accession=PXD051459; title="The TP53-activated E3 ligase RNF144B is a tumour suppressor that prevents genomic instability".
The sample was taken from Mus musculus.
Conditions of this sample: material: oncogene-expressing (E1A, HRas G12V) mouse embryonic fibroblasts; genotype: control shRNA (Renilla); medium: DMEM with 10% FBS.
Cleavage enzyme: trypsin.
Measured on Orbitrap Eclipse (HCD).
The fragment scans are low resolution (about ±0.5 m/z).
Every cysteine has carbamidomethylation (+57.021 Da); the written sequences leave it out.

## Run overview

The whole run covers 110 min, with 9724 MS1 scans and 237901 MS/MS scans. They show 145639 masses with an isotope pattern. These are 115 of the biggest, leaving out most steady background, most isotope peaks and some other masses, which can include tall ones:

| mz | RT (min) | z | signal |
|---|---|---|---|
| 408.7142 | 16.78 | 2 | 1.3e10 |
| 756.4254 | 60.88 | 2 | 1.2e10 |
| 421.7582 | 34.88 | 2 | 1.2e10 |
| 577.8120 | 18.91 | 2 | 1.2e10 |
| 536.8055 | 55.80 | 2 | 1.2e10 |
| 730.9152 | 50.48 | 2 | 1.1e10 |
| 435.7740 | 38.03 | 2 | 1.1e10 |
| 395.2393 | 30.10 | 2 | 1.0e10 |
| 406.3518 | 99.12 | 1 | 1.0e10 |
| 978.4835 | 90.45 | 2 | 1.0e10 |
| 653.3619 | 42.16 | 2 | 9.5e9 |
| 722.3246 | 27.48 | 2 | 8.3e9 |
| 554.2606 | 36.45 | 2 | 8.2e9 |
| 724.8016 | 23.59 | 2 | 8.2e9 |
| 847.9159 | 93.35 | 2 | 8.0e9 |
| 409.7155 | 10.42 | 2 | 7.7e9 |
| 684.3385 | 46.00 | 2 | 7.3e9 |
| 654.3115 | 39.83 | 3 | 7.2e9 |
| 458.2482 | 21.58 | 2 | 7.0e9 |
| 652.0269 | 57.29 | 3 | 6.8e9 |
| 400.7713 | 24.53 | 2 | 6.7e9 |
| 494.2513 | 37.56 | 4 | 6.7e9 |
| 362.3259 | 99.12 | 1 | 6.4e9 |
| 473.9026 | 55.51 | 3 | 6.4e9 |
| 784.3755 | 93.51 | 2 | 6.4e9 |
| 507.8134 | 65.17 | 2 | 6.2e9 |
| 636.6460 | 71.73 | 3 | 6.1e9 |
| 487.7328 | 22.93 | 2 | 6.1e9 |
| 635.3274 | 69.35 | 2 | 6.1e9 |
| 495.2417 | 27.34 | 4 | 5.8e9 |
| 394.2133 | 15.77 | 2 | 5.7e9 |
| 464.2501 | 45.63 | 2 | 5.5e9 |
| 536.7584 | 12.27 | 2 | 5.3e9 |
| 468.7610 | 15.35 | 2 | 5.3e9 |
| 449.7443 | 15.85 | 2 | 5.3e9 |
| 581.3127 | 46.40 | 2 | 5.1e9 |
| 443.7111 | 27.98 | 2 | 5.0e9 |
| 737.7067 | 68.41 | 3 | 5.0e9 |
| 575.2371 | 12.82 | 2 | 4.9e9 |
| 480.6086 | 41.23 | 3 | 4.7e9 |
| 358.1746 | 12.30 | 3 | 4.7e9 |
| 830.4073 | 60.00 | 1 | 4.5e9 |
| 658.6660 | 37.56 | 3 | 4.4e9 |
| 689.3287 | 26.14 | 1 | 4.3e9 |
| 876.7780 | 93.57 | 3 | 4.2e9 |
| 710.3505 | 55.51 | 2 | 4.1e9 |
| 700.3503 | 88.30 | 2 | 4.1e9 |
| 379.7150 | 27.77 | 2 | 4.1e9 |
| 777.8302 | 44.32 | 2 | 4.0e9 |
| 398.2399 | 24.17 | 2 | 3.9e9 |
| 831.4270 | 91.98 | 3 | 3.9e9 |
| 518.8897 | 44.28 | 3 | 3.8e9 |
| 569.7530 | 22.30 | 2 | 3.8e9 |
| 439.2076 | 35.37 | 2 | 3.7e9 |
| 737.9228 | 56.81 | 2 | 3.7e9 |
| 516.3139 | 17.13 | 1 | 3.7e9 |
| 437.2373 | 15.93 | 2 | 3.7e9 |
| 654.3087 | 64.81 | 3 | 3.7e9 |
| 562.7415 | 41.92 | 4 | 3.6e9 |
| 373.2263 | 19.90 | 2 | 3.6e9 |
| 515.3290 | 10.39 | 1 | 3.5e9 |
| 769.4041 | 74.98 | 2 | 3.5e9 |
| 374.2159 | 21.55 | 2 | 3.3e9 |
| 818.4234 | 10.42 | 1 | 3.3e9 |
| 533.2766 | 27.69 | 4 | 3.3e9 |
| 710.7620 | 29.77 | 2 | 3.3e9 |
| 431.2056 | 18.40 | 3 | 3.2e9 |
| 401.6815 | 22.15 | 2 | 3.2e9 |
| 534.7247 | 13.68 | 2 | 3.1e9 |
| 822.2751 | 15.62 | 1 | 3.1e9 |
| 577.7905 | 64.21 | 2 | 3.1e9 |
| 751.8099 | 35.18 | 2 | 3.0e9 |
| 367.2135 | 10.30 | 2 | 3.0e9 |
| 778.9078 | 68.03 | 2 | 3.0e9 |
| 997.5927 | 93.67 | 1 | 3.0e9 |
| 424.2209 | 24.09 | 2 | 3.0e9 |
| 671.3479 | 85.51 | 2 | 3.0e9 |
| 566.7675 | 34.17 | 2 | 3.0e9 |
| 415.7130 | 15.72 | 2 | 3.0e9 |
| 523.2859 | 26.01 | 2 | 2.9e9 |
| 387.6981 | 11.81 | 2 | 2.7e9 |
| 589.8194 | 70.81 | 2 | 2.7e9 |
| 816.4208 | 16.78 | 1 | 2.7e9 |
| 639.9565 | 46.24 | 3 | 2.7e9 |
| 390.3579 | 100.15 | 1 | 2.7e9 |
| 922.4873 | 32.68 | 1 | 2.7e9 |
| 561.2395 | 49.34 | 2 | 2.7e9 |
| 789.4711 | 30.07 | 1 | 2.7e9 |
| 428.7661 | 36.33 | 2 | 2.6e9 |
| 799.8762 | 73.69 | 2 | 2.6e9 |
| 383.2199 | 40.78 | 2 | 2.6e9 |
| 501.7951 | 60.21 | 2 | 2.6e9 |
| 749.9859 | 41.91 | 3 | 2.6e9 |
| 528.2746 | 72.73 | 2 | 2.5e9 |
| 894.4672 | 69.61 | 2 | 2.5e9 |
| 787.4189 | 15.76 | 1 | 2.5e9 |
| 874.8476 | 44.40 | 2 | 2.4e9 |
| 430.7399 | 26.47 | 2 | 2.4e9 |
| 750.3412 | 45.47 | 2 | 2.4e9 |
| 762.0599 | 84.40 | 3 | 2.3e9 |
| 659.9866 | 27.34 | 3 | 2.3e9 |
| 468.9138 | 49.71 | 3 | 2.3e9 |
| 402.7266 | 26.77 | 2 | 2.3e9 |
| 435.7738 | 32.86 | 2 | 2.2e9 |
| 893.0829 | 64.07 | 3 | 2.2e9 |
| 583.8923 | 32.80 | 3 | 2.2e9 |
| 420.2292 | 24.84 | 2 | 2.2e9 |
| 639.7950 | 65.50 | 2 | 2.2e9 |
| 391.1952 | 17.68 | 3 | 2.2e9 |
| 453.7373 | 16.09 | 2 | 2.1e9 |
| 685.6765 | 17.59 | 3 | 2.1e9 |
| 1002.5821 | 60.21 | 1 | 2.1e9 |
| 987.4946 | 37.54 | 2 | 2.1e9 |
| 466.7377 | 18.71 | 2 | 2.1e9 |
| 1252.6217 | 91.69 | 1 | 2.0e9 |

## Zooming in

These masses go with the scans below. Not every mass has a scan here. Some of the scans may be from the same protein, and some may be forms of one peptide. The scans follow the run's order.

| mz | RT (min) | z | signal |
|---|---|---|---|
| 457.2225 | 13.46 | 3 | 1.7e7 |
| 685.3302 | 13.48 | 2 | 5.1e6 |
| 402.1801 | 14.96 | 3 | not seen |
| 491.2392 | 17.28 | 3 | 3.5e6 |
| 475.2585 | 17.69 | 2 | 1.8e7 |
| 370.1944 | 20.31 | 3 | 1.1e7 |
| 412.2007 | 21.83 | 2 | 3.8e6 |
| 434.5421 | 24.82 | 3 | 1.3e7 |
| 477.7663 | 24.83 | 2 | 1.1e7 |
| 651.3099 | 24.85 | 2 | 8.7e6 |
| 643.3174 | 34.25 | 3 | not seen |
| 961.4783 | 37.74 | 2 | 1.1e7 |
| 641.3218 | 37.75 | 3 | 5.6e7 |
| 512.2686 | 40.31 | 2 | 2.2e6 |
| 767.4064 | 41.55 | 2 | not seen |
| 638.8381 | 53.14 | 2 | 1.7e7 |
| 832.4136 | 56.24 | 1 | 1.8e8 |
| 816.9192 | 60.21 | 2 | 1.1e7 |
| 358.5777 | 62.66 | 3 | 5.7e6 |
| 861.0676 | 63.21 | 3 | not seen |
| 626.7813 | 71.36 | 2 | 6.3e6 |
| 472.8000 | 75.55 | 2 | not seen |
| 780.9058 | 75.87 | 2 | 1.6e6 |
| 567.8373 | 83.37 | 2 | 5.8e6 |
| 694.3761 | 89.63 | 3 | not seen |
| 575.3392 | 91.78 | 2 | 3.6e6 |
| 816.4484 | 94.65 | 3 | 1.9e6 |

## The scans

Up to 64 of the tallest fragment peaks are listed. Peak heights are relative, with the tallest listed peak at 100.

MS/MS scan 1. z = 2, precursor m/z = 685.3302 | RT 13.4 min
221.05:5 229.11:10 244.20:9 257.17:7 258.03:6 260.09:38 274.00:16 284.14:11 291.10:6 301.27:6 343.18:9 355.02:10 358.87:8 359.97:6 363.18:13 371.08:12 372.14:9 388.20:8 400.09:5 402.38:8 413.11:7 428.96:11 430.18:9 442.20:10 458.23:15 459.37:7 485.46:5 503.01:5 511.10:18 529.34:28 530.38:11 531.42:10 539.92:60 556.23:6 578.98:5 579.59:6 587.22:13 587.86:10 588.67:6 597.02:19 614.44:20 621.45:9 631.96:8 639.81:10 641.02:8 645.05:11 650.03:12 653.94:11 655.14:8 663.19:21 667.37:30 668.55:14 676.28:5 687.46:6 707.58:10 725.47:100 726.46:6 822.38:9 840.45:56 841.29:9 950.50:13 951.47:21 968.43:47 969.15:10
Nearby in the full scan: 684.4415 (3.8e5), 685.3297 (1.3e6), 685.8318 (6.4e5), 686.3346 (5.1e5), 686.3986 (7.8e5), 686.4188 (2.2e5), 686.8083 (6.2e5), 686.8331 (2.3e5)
Potential peptides: {"AAMQQDPVASSHK": 0.99}
Protein: Glutathione S-transferase omega-1 (Gsto1, O09131)
Interpreted peaks: 284.14 (y2), 371.08 (y3), 458.23 (y4), 529.34 (y5), 725.47 (y7), 363.18 (y7^2), 840.45 (y8), 968.43 (y9), 614.44 (y11^2), 650.03 (y12^2), 274.00 (b3), 402.38 (b4), 822.38 (y8-H2O), 950.50 (y9-H2O), 951.47 (y9-NH3), 539.92 (y10-H2O^2), 676.28 (parent-H2O^2), 726.46 (y7 isotope)

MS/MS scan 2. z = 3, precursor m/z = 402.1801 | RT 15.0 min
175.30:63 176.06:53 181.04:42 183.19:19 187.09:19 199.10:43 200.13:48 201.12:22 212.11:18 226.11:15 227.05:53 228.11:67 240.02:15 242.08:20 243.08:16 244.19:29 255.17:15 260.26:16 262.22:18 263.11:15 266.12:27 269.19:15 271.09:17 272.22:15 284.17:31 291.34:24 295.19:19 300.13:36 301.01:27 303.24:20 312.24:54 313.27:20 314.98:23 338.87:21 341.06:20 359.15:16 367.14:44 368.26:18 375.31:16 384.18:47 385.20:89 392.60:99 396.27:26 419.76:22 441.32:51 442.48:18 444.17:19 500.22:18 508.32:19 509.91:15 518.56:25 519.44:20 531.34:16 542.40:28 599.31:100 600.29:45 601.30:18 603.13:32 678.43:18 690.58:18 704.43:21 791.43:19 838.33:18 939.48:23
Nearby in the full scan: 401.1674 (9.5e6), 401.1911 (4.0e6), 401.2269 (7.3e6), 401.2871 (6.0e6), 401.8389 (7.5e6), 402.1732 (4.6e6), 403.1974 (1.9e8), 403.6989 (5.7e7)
Potential peptides: {"PAPTCFSCHK": 0.90}
Protein: Cytoplasmic tRNA 2-thiolation protein 1 (Ctu1, Q99J10)
Interpreted peaks: 284.17 (y2), 444.17 (y3), 531.34 (y4), 678.43 (y5), 227.05 (y5^3), 838.33 (y6), 419.76 (y6^2), 939.48 (y7), 518.56 (y8^2), 367.14 (b4), 396.27 (parent-H2O^3)

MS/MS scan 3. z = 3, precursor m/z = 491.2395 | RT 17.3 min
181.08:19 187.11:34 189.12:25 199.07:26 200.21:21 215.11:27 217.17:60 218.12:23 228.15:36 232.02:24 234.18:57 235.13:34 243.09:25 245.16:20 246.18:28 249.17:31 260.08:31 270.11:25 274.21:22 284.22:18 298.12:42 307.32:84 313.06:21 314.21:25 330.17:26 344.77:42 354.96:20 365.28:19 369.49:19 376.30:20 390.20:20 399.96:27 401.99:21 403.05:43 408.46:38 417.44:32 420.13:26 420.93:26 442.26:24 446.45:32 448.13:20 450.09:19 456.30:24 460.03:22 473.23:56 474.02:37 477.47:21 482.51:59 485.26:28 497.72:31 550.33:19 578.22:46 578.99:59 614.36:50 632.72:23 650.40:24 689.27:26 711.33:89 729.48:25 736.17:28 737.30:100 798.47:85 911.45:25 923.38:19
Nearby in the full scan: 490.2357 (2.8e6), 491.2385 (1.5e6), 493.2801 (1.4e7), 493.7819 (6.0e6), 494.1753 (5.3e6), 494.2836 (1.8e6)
Potential peptides: {"ESVGSTLSPHQDSK": 0.99}
Protein: Death-inducer obliterator 1 (Dido1, Q8C9B9)
Interpreted peaks: 234.18 (y2), 614.36 (y5), 711.33 (y6), 798.47 (y7), 399.96 (y7^2), 911.45 (y8), 456.30 (y8^2), 550.33 (y10^2), 578.99 (y11^2), 217.17 (b2), 442.26 (b5-H2O), 420.93 (b9-H2O^2), 189.12 (a2), 485.26 (parent-H2O^3)

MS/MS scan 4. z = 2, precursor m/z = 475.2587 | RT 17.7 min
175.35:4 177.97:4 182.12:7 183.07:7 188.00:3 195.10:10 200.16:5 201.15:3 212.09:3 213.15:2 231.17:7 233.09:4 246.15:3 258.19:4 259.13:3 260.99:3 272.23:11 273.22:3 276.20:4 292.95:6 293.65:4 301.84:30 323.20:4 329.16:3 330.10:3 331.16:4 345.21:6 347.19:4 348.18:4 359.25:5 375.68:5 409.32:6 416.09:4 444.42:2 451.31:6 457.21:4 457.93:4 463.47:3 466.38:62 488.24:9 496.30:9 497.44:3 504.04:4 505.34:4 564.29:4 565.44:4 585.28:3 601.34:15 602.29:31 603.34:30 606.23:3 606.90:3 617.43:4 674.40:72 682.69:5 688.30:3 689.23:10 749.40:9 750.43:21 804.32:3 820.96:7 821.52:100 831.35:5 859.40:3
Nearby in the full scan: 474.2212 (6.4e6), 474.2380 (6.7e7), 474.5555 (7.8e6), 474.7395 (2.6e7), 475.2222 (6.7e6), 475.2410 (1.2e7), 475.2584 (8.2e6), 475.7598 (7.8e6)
Potential peptides: {"QAFVEVTR": 0.98}
Protein: Kelch-like protein 35 (Klhl35, Q9CZ49)
Interpreted peaks: 276.20 (y2), 603.34 (y5), 750.43 (y6), 821.52 (y7), 200.16 (b2), 347.19 (b3), 674.40 (b6), 258.19 (y2-H2O), 182.12 (b2-H2O), 329.16 (b3-H2O), 330.10 (b3-NH3), 466.38 (parent-H2O^2)

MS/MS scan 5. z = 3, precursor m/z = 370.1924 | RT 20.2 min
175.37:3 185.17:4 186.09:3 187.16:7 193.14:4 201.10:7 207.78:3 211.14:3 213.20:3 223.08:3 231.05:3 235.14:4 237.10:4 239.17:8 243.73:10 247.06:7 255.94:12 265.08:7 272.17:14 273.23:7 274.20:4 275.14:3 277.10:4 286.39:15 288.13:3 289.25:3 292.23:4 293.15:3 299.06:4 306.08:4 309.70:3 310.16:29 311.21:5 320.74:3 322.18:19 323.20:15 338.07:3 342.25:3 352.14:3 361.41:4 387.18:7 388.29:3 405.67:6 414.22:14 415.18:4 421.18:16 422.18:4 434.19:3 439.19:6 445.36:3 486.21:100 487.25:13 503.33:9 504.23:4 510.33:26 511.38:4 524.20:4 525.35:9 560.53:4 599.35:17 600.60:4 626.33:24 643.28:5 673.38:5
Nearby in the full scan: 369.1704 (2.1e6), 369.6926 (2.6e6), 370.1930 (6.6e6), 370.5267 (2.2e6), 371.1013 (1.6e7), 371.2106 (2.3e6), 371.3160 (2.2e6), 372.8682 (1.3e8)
Potential peptides: {"VRDDIAEYK": 0.99}
Protein: Bystin (Bysl, O54825)
Interpreted peaks: 310.16 (y2), 439.19 (y3), 510.33 (y4), 255.94 (y4^2), 486.21 (b4), 243.73 (b4^2), 599.35 (b5), 421.18 (y3-H2O), 239.17 (b2-NH3), 487.25 (b4 isotope), 511.38 (y4 isotope)

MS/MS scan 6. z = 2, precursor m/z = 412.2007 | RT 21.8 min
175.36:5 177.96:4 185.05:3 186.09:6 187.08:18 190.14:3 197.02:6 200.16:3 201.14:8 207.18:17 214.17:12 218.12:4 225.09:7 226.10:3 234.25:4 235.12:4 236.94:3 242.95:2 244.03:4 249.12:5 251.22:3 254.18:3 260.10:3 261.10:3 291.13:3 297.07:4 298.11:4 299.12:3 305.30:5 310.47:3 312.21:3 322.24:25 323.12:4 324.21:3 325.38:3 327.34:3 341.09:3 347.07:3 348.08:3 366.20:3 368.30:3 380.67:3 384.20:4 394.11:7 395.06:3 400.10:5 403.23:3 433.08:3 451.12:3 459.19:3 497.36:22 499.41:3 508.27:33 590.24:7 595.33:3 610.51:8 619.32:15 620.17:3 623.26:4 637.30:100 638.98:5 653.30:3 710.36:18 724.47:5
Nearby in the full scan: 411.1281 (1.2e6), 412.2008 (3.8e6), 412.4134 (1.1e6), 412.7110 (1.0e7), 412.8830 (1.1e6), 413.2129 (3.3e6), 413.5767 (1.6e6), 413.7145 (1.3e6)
Potential peptides: {"SVEGEFR": 0.99}
Protein: 28S rRNA (uridine-N(3))-methyltransferase (Spout1, Q3UHX9)
Interpreted peaks: 322.24 (y2), 508.27 (y4), 637.30 (y5), 187.08 (b2), 619.32 (y5-H2O), 298.11 (b3-H2O), 620.17 (y5-H2O isotope)

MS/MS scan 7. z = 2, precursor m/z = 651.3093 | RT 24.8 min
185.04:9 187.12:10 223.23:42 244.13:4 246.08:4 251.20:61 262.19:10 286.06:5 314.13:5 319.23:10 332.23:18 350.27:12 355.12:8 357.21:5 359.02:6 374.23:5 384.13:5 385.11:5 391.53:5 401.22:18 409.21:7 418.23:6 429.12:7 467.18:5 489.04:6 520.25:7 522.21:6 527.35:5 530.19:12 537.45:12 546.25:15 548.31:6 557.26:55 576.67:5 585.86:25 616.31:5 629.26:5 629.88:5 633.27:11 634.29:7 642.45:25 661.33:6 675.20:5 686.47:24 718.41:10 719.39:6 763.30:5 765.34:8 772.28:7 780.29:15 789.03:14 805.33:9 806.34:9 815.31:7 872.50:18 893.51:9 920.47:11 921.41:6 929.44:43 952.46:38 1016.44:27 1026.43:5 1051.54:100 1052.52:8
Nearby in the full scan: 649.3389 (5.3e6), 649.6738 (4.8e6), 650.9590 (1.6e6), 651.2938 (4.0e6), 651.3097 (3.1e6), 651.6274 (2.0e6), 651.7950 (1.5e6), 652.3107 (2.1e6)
Potential peptides: {"HLVGDQDQFDK": 0.99}
Protein: Aminopeptidase B (Rnpep, Q8VCT3)
Interpreted peaks: 262.19 (y2), 409.21 (y3), 537.45 (y4), 780.29 (y6), 952.46 (y8), 1051.54 (y9), 251.20 (b2), 350.27 (b3), 522.21 (b5), 765.34 (b7), 893.51 (b8), 244.13 (y2-H2O), 520.25 (y4-NH3), 763.30 (y6-NH3), 332.23 (b3-H2O), 633.27 (b6-NH3), 223.23 (a2), 642.45 (parent-H2O^2), 1052.52 (y9 isotope)

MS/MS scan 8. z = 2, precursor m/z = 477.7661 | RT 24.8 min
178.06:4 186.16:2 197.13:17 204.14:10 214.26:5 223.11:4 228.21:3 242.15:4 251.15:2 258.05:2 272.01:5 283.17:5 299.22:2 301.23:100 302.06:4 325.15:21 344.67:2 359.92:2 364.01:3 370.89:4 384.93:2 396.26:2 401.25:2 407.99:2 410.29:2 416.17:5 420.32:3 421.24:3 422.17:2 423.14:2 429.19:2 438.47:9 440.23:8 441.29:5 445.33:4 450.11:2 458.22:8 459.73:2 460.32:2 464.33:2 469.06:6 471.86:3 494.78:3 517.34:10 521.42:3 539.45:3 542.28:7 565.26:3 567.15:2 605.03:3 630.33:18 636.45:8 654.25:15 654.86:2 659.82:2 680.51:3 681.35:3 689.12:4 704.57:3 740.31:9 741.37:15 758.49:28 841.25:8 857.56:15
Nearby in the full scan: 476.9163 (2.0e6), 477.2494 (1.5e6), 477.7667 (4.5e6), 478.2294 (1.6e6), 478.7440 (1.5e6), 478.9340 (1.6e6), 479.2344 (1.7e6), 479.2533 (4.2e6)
Potential peptides: {"PVQLTDPGK": 0.99}
Protein: RNA 3'-terminal phosphate cyclase-like protein (Rcl1, Q9JJT0)
Interpreted peaks: 204.14 (y2), 301.23 (y3), 416.17 (y4), 517.34 (y5), 630.33 (y6), 758.49 (y7), 857.56 (y8), 197.13 (b2), 325.15 (b3), 438.47 (b4), 539.45 (b5), 654.25 (b6), 186.16 (y2-H2O), 283.17 (y3-H2O), 740.31 (y7-H2O), 741.37 (y7-NH3), 410.29 (a4)

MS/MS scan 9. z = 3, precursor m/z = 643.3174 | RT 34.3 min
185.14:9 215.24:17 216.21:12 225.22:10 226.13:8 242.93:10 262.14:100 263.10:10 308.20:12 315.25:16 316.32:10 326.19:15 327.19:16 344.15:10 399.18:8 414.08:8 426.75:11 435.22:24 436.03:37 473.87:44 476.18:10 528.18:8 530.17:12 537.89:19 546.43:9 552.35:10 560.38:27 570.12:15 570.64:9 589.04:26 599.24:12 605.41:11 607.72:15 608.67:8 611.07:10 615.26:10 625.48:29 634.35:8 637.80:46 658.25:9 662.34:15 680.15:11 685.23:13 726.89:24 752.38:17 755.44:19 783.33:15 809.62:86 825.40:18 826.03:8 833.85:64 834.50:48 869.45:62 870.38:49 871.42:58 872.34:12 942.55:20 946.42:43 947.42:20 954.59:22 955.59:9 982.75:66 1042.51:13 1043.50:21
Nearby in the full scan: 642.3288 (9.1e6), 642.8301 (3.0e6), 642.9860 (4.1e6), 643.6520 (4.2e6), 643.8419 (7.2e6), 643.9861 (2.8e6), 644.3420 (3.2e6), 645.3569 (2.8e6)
Potential peptides: {"RLQGDANNLHGFEVDSR": 0.99}
Protein: DNA-directed RNA polymerases I, II, and III subunit RPABC3 (Polr2h, Q923G2)
Interpreted peaks: 262.14 (y2), 476.18 (y4), 605.41 (y5), 752.38 (y6), 809.62 (y7), 946.42 (y8), 473.87 (y8^2), 530.17 (y9^2), 680.15 (y12^2), 755.44 (b7), 869.45 (b8), 435.22 (b8^2), 982.75 (b9), 560.38 (b10^2), 589.04 (b11^2), 662.34 (b12^2), 726.89 (b13^2), 833.85 (b15^2), 552.35 (b5-H2O), 637.80 (parent-H2O^3), 947.42 (y8 isotope)

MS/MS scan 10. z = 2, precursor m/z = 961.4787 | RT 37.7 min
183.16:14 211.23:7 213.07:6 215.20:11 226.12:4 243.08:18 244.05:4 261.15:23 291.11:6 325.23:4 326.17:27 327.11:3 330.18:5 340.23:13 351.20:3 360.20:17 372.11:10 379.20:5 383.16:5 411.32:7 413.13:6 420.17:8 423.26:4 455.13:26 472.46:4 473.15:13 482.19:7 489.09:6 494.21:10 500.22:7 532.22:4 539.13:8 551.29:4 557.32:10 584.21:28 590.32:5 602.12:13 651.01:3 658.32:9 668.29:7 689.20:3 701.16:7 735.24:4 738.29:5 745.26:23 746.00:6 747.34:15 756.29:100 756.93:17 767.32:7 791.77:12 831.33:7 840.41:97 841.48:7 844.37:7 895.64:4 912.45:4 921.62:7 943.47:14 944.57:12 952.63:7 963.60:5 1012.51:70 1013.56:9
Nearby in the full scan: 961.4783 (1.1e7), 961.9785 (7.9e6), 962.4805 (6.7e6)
Potential peptides: {"LEPAPLDSSPAVSTHEGSK": 0.99}
Protein: N-acylglucosamine 2-epimerase (Renbp, P82343)
Interpreted peaks: 291.11 (y3), 420.17 (y4), 557.32 (y5), 658.32 (y6), 745.26 (y7), 844.37 (y8), 1012.51 (y10), 756.29 (y15^2), 840.41 (y17^2), 243.08 (b2), 340.23 (b3), 411.32 (b4), 747.34 (y15-H2O^2), 215.20 (a2), 383.16 (a4), 952.63 (parent-H2O^2), 1013.56 (y10 isotope)

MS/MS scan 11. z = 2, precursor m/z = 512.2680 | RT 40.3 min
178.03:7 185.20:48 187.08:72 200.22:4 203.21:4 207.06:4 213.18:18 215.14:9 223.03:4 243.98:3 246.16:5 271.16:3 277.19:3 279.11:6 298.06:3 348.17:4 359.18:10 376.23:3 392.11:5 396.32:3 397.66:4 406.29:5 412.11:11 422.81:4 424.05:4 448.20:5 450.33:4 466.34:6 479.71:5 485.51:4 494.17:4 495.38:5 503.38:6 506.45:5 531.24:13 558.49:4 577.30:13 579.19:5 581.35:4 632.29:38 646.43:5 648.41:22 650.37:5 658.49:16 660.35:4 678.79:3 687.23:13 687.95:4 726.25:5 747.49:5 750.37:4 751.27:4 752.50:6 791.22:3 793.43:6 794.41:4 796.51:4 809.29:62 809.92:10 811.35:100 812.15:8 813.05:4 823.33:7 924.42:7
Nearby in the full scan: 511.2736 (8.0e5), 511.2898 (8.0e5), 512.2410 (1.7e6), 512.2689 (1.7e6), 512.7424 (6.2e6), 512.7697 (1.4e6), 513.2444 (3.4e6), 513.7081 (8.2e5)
Potential peptides: {"VIYAECLR": 0.98}
Protein: Serine-protein kinase ATM (Atm, Q62388)
Interpreted peaks: 448.20 (y3), 577.30 (y4), 648.41 (y5), 811.35 (y6), 924.42 (y7), 213.18 (b2), 376.23 (b3), 271.16 (y2-NH3), 793.43 (y6-H2O), 359.18 (b3-NH3), 185.20 (a2), 348.17 (a3), 812.15 (y6 isotope)

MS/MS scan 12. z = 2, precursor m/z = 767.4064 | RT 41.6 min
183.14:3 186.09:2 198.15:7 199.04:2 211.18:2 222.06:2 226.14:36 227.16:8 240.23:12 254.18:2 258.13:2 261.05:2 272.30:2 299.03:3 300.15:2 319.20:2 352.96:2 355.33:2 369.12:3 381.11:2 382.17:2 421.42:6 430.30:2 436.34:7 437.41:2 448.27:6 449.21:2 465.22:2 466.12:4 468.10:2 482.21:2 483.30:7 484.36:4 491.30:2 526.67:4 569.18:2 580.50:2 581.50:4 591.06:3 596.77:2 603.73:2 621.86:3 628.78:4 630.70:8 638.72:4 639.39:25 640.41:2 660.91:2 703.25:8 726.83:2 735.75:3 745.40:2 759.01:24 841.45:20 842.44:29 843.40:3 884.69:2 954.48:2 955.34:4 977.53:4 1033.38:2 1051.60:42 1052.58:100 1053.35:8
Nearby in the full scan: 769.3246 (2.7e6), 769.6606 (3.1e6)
Potential peptides: {"EKPQPIPYVYGSR": 0.99}
Protein: Glucose-6-phosphate 1-dehydrogenase X (G6pdx, Q00612)
Interpreted peaks: 319.20 (y3), 841.45 (y7), 421.42 (y7^2), 1051.60 (y9), 355.33 (b3), 483.30 (b4), 1052.58 (b9), 240.23 (b2-H2O)

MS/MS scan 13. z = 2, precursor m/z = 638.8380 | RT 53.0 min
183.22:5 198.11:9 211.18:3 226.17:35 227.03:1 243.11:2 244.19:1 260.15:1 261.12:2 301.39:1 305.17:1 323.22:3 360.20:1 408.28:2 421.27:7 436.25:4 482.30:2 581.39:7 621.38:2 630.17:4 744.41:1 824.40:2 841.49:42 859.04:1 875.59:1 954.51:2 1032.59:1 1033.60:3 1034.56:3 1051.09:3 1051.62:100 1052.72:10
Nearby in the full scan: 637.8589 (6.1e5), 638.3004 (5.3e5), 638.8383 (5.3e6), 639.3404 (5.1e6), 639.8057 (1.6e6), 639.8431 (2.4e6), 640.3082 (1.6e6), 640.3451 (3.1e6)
Against scan 12, the neutral mass is about 257.14 Da lighter. Recurring here: that scan's y7, y7^2 and y9. Moved by the same mass: scan 12's b4 to 226.17 (b2 here).
Potential peptides: {"PQPIPYVYGSR": 0.99}
Protein: Glucose-6-phosphate 1-dehydrogenase X (G6pdx, Q00612)
Interpreted peaks: 482.30 (y4), 581.39 (y5), 841.49 (y7), 421.27 (y7^2), 954.51 (y8), 1051.62 (y9), 226.17 (b2), 323.22 (b3), 436.25 (b4), 824.40 (y7-NH3), 1033.60 (y9-H2O), 305.17 (b3-H2O), 198.11 (a2), 408.28 (a4), 1052.72 (y9 isotope)

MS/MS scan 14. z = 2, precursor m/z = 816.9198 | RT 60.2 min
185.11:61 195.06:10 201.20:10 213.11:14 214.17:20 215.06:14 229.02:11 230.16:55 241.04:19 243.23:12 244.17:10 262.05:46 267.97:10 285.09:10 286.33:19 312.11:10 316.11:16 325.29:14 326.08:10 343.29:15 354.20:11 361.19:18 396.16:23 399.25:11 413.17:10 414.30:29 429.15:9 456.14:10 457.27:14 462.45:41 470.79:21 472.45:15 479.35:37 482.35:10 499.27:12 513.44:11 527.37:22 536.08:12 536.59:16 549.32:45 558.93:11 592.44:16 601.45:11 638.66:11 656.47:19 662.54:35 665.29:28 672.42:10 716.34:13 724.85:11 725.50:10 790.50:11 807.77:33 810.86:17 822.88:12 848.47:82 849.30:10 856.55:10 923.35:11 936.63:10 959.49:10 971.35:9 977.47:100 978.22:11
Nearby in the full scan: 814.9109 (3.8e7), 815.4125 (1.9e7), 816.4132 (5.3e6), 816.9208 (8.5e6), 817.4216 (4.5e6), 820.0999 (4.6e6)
Potential peptides: {"ALTQLEEGELSTVDK": 0.99}
Protein: Prolyl 4-hydroxylase subunit alpha-1 (P4ha1, Q60715)
Interpreted peaks: 262.05 (y2), 361.19 (y3), 462.45 (y4), 549.32 (y5), 662.54 (y6), 848.47 (y8), 977.47 (y9), 185.11 (b2), 286.33 (b3), 414.30 (b4), 527.37 (b5), 656.47 (b6), 971.35 (b9), 499.27 (a5), 396.16 (b4-H2O or y7^2), 807.77 (parent-H2O^2), 849.30 (y8 isotope)

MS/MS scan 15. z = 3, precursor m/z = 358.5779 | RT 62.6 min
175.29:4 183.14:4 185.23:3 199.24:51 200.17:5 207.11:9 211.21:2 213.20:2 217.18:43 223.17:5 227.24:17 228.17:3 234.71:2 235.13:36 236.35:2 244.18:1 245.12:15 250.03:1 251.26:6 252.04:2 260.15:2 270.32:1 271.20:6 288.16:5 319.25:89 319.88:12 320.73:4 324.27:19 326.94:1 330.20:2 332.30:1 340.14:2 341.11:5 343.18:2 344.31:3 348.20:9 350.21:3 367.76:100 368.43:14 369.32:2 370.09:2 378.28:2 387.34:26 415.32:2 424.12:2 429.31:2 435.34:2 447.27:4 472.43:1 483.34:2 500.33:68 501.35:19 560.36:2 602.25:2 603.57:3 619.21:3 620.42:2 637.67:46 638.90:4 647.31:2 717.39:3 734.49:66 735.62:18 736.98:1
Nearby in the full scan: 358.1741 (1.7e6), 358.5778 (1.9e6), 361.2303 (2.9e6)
Potential peptides: {"ILIPHLVIR": 0.99}
Protein: Serine-protein kinase ATM (Atm, Q62388)
Interpreted peaks: 175.29 (y1), 288.16 (y2), 387.34 (y3), 500.33 (y4), 319.25 (y5^2), 734.49 (y6), 367.76 (y6^2), 227.24 (b2), 344.31 (b6^2), 271.20 (y2-NH3), 199.24 (a2), 501.35 (y4 isotope), 735.62 (y6 isotope)

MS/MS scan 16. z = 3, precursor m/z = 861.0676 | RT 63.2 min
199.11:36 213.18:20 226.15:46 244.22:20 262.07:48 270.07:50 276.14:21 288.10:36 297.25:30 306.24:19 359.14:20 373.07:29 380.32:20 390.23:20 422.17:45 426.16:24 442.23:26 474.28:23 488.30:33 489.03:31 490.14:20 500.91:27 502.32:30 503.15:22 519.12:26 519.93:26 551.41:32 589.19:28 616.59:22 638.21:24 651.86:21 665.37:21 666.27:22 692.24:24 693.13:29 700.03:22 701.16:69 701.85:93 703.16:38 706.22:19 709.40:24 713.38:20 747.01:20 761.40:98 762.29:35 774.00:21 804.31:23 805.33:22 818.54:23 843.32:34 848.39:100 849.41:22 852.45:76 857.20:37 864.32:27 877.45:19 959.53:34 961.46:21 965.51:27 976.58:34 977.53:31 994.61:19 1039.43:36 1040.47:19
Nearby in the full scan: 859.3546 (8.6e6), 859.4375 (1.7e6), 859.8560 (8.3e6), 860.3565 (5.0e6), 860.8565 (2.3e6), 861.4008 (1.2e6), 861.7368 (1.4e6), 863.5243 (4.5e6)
Potential peptides: {"DTAATFQSVDGSPQAEQSPLESTSK": 0.90}
Protein: Zinc finger C3HC-type protein 1 (Zc3hc1, Q80YV2)
Interpreted peaks: 422.17 (y4), 551.41 (y5), 276.14 (y5^2), 761.40 (y7), 848.39 (y8), 976.58 (y9), 701.16 (y13^2), 288.10 (b3), 359.14 (b4), 703.16 (b14^2), 959.53 (b19^2), 199.11 (b2-H2O), 270.07 (b3-H2O), 442.23 (b5-H2O), 804.31 (b8-H2O), 762.29 (y7 isotope), 849.41 (y8 isotope)

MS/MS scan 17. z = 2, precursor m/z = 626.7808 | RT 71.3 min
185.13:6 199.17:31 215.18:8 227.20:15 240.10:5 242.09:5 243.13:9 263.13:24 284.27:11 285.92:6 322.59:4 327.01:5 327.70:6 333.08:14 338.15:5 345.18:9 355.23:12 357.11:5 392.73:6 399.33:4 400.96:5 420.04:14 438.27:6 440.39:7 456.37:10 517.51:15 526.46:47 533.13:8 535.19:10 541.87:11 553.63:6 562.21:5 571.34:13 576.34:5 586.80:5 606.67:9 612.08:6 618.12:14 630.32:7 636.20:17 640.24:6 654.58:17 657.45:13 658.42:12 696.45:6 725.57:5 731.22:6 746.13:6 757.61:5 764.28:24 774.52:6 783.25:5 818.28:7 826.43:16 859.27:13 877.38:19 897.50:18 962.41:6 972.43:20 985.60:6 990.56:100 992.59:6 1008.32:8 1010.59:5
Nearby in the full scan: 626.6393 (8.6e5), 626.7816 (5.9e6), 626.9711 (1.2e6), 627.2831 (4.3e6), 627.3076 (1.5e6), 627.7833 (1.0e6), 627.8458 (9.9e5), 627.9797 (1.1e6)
Potential peptides: {"IIGATDSCGDLM": 0.99}
Protein: Chromobox protein homolog 5 (Cbx5, Q61686)
Interpreted peaks: 263.13 (y2), 227.20 (b2), 284.27 (b3), 355.23 (b4), 456.37 (b5), 571.34 (b6), 658.42 (b7), 818.28 (b8), 990.56 (b10), 438.27 (b5-H2O), 972.43 (b10-H2O), 199.17 (a2), 618.12 (parent-H2O^2)

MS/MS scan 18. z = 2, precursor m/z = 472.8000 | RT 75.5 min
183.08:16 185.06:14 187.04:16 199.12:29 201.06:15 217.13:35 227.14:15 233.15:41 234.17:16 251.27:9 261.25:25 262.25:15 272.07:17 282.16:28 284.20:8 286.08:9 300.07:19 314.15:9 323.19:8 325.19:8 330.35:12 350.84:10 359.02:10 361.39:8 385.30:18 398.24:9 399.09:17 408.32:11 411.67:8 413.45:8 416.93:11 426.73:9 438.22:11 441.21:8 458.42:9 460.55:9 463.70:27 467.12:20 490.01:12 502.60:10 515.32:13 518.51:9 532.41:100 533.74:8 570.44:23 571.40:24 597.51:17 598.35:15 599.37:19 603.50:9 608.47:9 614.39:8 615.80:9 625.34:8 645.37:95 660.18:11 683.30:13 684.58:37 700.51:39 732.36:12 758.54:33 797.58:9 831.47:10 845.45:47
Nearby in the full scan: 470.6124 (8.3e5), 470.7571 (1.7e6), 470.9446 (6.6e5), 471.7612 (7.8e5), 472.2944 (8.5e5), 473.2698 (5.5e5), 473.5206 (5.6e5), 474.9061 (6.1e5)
Potential peptides: {"VSIIFLPR": 0.99}
Protein: Centrosomal protein 192 (Cep192, E9Q4Y4)
Interpreted peaks: 385.30 (y3), 532.41 (y4), 645.37 (y5), 323.19 (y5^2), 758.54 (y6), 845.45 (y7), 187.04 (b2), 300.07 (b3), 413.45 (b4), 282.16 (b3-H2O), 272.07 (y2 or a3), 463.70 (parent-H2O^2)

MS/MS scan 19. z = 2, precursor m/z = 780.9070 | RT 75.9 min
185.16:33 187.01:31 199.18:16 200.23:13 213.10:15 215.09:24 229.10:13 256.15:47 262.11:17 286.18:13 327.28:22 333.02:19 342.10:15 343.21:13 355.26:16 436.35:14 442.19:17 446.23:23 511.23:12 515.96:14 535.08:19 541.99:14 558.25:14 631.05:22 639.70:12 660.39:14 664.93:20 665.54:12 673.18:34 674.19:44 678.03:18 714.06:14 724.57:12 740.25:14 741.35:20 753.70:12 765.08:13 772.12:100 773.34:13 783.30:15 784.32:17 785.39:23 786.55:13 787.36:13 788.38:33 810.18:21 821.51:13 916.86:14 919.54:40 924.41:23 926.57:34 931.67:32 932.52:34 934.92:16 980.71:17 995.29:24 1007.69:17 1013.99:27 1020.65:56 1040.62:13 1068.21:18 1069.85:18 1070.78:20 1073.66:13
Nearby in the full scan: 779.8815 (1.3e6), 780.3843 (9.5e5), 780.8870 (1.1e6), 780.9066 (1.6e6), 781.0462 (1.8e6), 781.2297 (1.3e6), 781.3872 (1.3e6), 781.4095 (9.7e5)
Potential peptides: {"LAAVDATMN(deam)QVLASR": 0.90, "LAAVDATMNQ(deam)VLASR": 0.10}
Localization is not certain.
Protein: a variant or close relative of Protein disulfide-isomerase A6 (Pdia6, Q922R8)
Interpreted peaks (first sequence): 262.11 (y2), 333.02 (y3), 446.23 (y4), 673.18 (y6), 788.38 (y7), 919.54 (y8), 1020.65 (y9), 724.57 (y14^2), 185.16 (b2), 256.15 (b3), 355.26 (b4), 327.28 (a4), 442.19 (a5), 772.12 (parent-H2O^2)

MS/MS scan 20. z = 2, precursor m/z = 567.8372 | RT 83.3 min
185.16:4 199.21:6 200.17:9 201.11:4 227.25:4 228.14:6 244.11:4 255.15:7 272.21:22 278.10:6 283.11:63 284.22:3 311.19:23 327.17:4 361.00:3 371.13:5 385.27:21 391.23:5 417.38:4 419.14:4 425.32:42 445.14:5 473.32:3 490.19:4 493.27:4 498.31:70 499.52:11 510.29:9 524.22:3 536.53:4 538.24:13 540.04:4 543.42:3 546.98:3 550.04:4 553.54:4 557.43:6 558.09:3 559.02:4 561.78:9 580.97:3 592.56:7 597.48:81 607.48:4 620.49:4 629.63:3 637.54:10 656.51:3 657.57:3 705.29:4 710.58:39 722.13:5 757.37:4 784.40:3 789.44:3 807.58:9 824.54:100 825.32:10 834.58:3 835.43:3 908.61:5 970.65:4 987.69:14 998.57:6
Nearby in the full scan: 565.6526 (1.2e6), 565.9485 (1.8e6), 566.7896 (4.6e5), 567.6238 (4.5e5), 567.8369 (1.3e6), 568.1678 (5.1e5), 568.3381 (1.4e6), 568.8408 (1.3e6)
Potential peptides: {"FYNLVLLPR": 0.99}
Protein: Bystin (Bysl, O54825)
Interpreted peaks: 272.21 (y2), 385.27 (y3), 498.31 (y4), 597.48 (y5), 710.58 (y6), 824.54 (y7), 987.69 (y8), 311.19 (b2), 425.32 (b3), 538.24 (b4), 637.54 (b5), 255.15 (y2-NH3), 807.58 (y7-NH3), 970.65 (y8-NH3), 283.11 (a2), 510.29 (a4)

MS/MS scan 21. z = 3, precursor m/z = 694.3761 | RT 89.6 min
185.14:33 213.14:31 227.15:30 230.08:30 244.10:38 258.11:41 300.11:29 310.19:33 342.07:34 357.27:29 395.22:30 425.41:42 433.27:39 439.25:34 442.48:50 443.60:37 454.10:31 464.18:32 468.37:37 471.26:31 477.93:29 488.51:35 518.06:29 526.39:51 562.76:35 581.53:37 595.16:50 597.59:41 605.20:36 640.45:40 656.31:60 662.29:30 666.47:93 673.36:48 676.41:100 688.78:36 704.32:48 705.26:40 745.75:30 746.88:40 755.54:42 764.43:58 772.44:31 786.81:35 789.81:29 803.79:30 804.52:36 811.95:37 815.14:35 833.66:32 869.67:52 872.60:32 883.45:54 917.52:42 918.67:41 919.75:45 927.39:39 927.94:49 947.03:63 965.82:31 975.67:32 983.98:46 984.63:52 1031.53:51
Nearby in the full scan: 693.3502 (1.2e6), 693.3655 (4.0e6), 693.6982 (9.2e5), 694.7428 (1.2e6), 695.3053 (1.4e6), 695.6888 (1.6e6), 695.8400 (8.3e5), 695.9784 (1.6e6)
Potential peptides: {"ILDPAYPDVTLPLNSEVPK": 0.99}
Protein: Ubiquitin conjugation factor E4 B (Ube4b, Q9ES00)
Interpreted peaks: 244.10 (y2), 883.45 (y8), 927.94 (y17^2), 227.15 (b2), 342.07 (b3), 439.25 (b4), 919.75 (b17^2), 673.36 (y6 or b6), 984.63 (y18^2 or b9), 688.78 (parent-H2O^3)

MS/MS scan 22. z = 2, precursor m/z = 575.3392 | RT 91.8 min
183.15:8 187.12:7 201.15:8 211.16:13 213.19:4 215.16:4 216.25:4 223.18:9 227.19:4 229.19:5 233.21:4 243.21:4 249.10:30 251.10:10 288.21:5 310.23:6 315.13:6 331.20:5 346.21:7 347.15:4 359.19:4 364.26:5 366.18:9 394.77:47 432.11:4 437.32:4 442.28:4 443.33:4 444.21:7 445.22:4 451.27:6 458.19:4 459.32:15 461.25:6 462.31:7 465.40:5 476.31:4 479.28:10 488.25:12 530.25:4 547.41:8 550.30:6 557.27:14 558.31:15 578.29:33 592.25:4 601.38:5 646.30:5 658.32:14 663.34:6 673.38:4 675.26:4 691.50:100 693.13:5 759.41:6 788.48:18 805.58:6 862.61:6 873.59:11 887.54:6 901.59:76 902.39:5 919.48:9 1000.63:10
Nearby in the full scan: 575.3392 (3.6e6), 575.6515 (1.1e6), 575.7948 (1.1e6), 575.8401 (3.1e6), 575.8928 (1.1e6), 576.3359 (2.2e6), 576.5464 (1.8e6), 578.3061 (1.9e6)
Potential peptides: {"LHDLVLPLVM": 0.99}
Protein: Proline-, glutamic acid- and leucine-rich protein 1 (Pelp1, Q9DBD5)
Interpreted peaks: 249.10 (y2), 459.32 (y4), 251.10 (b2), 366.18 (b3), 479.28 (b4), 578.29 (b5), 691.50 (b6), 788.48 (b7), 394.77 (b7^2), 901.59 (b8), 1000.63 (b9), 233.21 (b2-H2O), 461.25 (b4-H2O), 673.38 (b6-H2O), 223.18 (a2), 451.27 (a4), 550.30 (a5), 873.59 (a8)

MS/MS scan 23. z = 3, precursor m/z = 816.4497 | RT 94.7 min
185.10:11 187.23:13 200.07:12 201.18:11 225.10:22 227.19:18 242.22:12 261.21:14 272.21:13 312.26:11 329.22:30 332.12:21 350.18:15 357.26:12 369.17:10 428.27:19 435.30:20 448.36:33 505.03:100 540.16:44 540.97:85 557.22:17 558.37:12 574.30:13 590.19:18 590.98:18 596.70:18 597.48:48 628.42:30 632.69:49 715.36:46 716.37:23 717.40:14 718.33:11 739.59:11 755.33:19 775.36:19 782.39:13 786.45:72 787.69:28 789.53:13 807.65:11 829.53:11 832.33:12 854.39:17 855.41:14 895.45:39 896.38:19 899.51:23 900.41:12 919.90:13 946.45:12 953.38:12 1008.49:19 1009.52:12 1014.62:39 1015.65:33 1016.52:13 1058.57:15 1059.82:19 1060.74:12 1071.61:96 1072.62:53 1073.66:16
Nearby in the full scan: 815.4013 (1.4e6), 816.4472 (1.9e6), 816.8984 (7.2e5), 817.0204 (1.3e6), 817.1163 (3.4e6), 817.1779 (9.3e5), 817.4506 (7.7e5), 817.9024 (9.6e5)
Potential peptides: {"SHPIPSYLIALAIGDLASAEVGPR": 0.99}
Protein: Aminopeptidase B (Rnpep, Q8VCT3)
Interpreted peaks: 272.21 (y2), 329.22 (y3), 428.27 (y4), 557.22 (y5), 715.36 (y7), 786.45 (y8), 899.51 (y9), 1014.62 (y10), 1071.61 (y11), 225.10 (b2), 435.30 (b4), 782.39 (b7), 895.45 (b8), 448.36 (b8^2), 1008.49 (b9), 505.03 (b9^2), 632.69 (b12^2), 628.42 (y6 or y13^2), 716.37 (y7 isotope), 896.38 (b8 isotope), 900.41 (y9 isotope), 1009.52 (b9 isotope), 1072.62 (y11 isotope)

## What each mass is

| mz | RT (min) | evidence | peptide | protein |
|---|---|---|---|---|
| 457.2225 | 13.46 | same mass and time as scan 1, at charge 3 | AAMQQDPVASSHK | Gsto1 |
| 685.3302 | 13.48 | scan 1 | AAMQQDPVASSHK | Gsto1 |
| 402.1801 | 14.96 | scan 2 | PAPTCFSCHK | Ctu1 |
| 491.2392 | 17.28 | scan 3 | ESVGSTLSPHQDSK | Dido1 |
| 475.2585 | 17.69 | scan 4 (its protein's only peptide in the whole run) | QAFVEVTR | Klhl35 (rests on one peptide) |
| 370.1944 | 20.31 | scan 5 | VRDDIAEYK | Bysl |
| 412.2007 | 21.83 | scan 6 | SVEGEFR | Spout1 |
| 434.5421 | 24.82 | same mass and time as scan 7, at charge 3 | HLVGDQDQFDK | Rnpep |
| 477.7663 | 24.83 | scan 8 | PVQLTDPGK | Rcl1 |
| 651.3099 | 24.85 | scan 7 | HLVGDQDQFDK | Rnpep |
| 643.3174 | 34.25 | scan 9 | RLQGDANNLHGFEVDSR | Polr2h |
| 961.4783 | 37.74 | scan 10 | LEPAPLDSSPAVSTHEGSK | Renbp |
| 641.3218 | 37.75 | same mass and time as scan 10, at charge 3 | LEPAPLDSSPAVSTHEGSK | Renbp |
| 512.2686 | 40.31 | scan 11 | VIYAECLR | Atm |
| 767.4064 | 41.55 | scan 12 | EKPQPIPYVYGSR | G6pdx |
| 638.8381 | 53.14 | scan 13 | PQPIPYVYGSR | G6pdx |
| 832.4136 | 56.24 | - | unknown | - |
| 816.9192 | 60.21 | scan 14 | ALTQLEEGELSTVDK | P4ha1 |
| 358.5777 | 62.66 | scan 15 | ILIPHLVIR | Atm |
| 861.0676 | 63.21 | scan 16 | DTAATFQSVDGSPQAEQSPLESTSK | Zc3hc1 |
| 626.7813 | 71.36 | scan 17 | IIGATDSCGDLM | Cbx5 |
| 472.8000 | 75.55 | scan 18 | VSIIFLPR | Cep192 |
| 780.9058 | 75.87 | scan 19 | LAAVDATMN(deam)QVLASR (site uncertain) | a variant or close relative of Pdia6 |
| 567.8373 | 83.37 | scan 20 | FYNLVLLPR | Bysl |
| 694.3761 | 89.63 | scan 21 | ILDPAYPDVTLPLNSEVPK | Ube4b |
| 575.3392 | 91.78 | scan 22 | LHDLVLPLVM | Pelp1 |
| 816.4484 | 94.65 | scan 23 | SHPIPSYLIALAIGDLASAEVGPR | Rnpep |

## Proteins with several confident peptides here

- Scans 5 and 20: 2 peptides of Bystin (Bysl, O54825). These scans cover residues 248-265 of its 436 residues.
- Scans 7 and 23: 2 peptides of Aminopeptidase B (Rnpep, Q8VCT3). These scans cover residues 223-246 and 426-436 of its 650 residues.
- Scans 11 and 15: 2 peptides of Serine-protein kinase ATM (Atm, Q62388). These scans cover residues 1257-1265 and 2343-2350 of its 3066 residues.
- Scans 12 and 13: 2 peptides of Glucose-6-phosphate 1-dehydrogenase X (G6pdx, Q00612). These scans cover residues 475-487 of its 515 residues.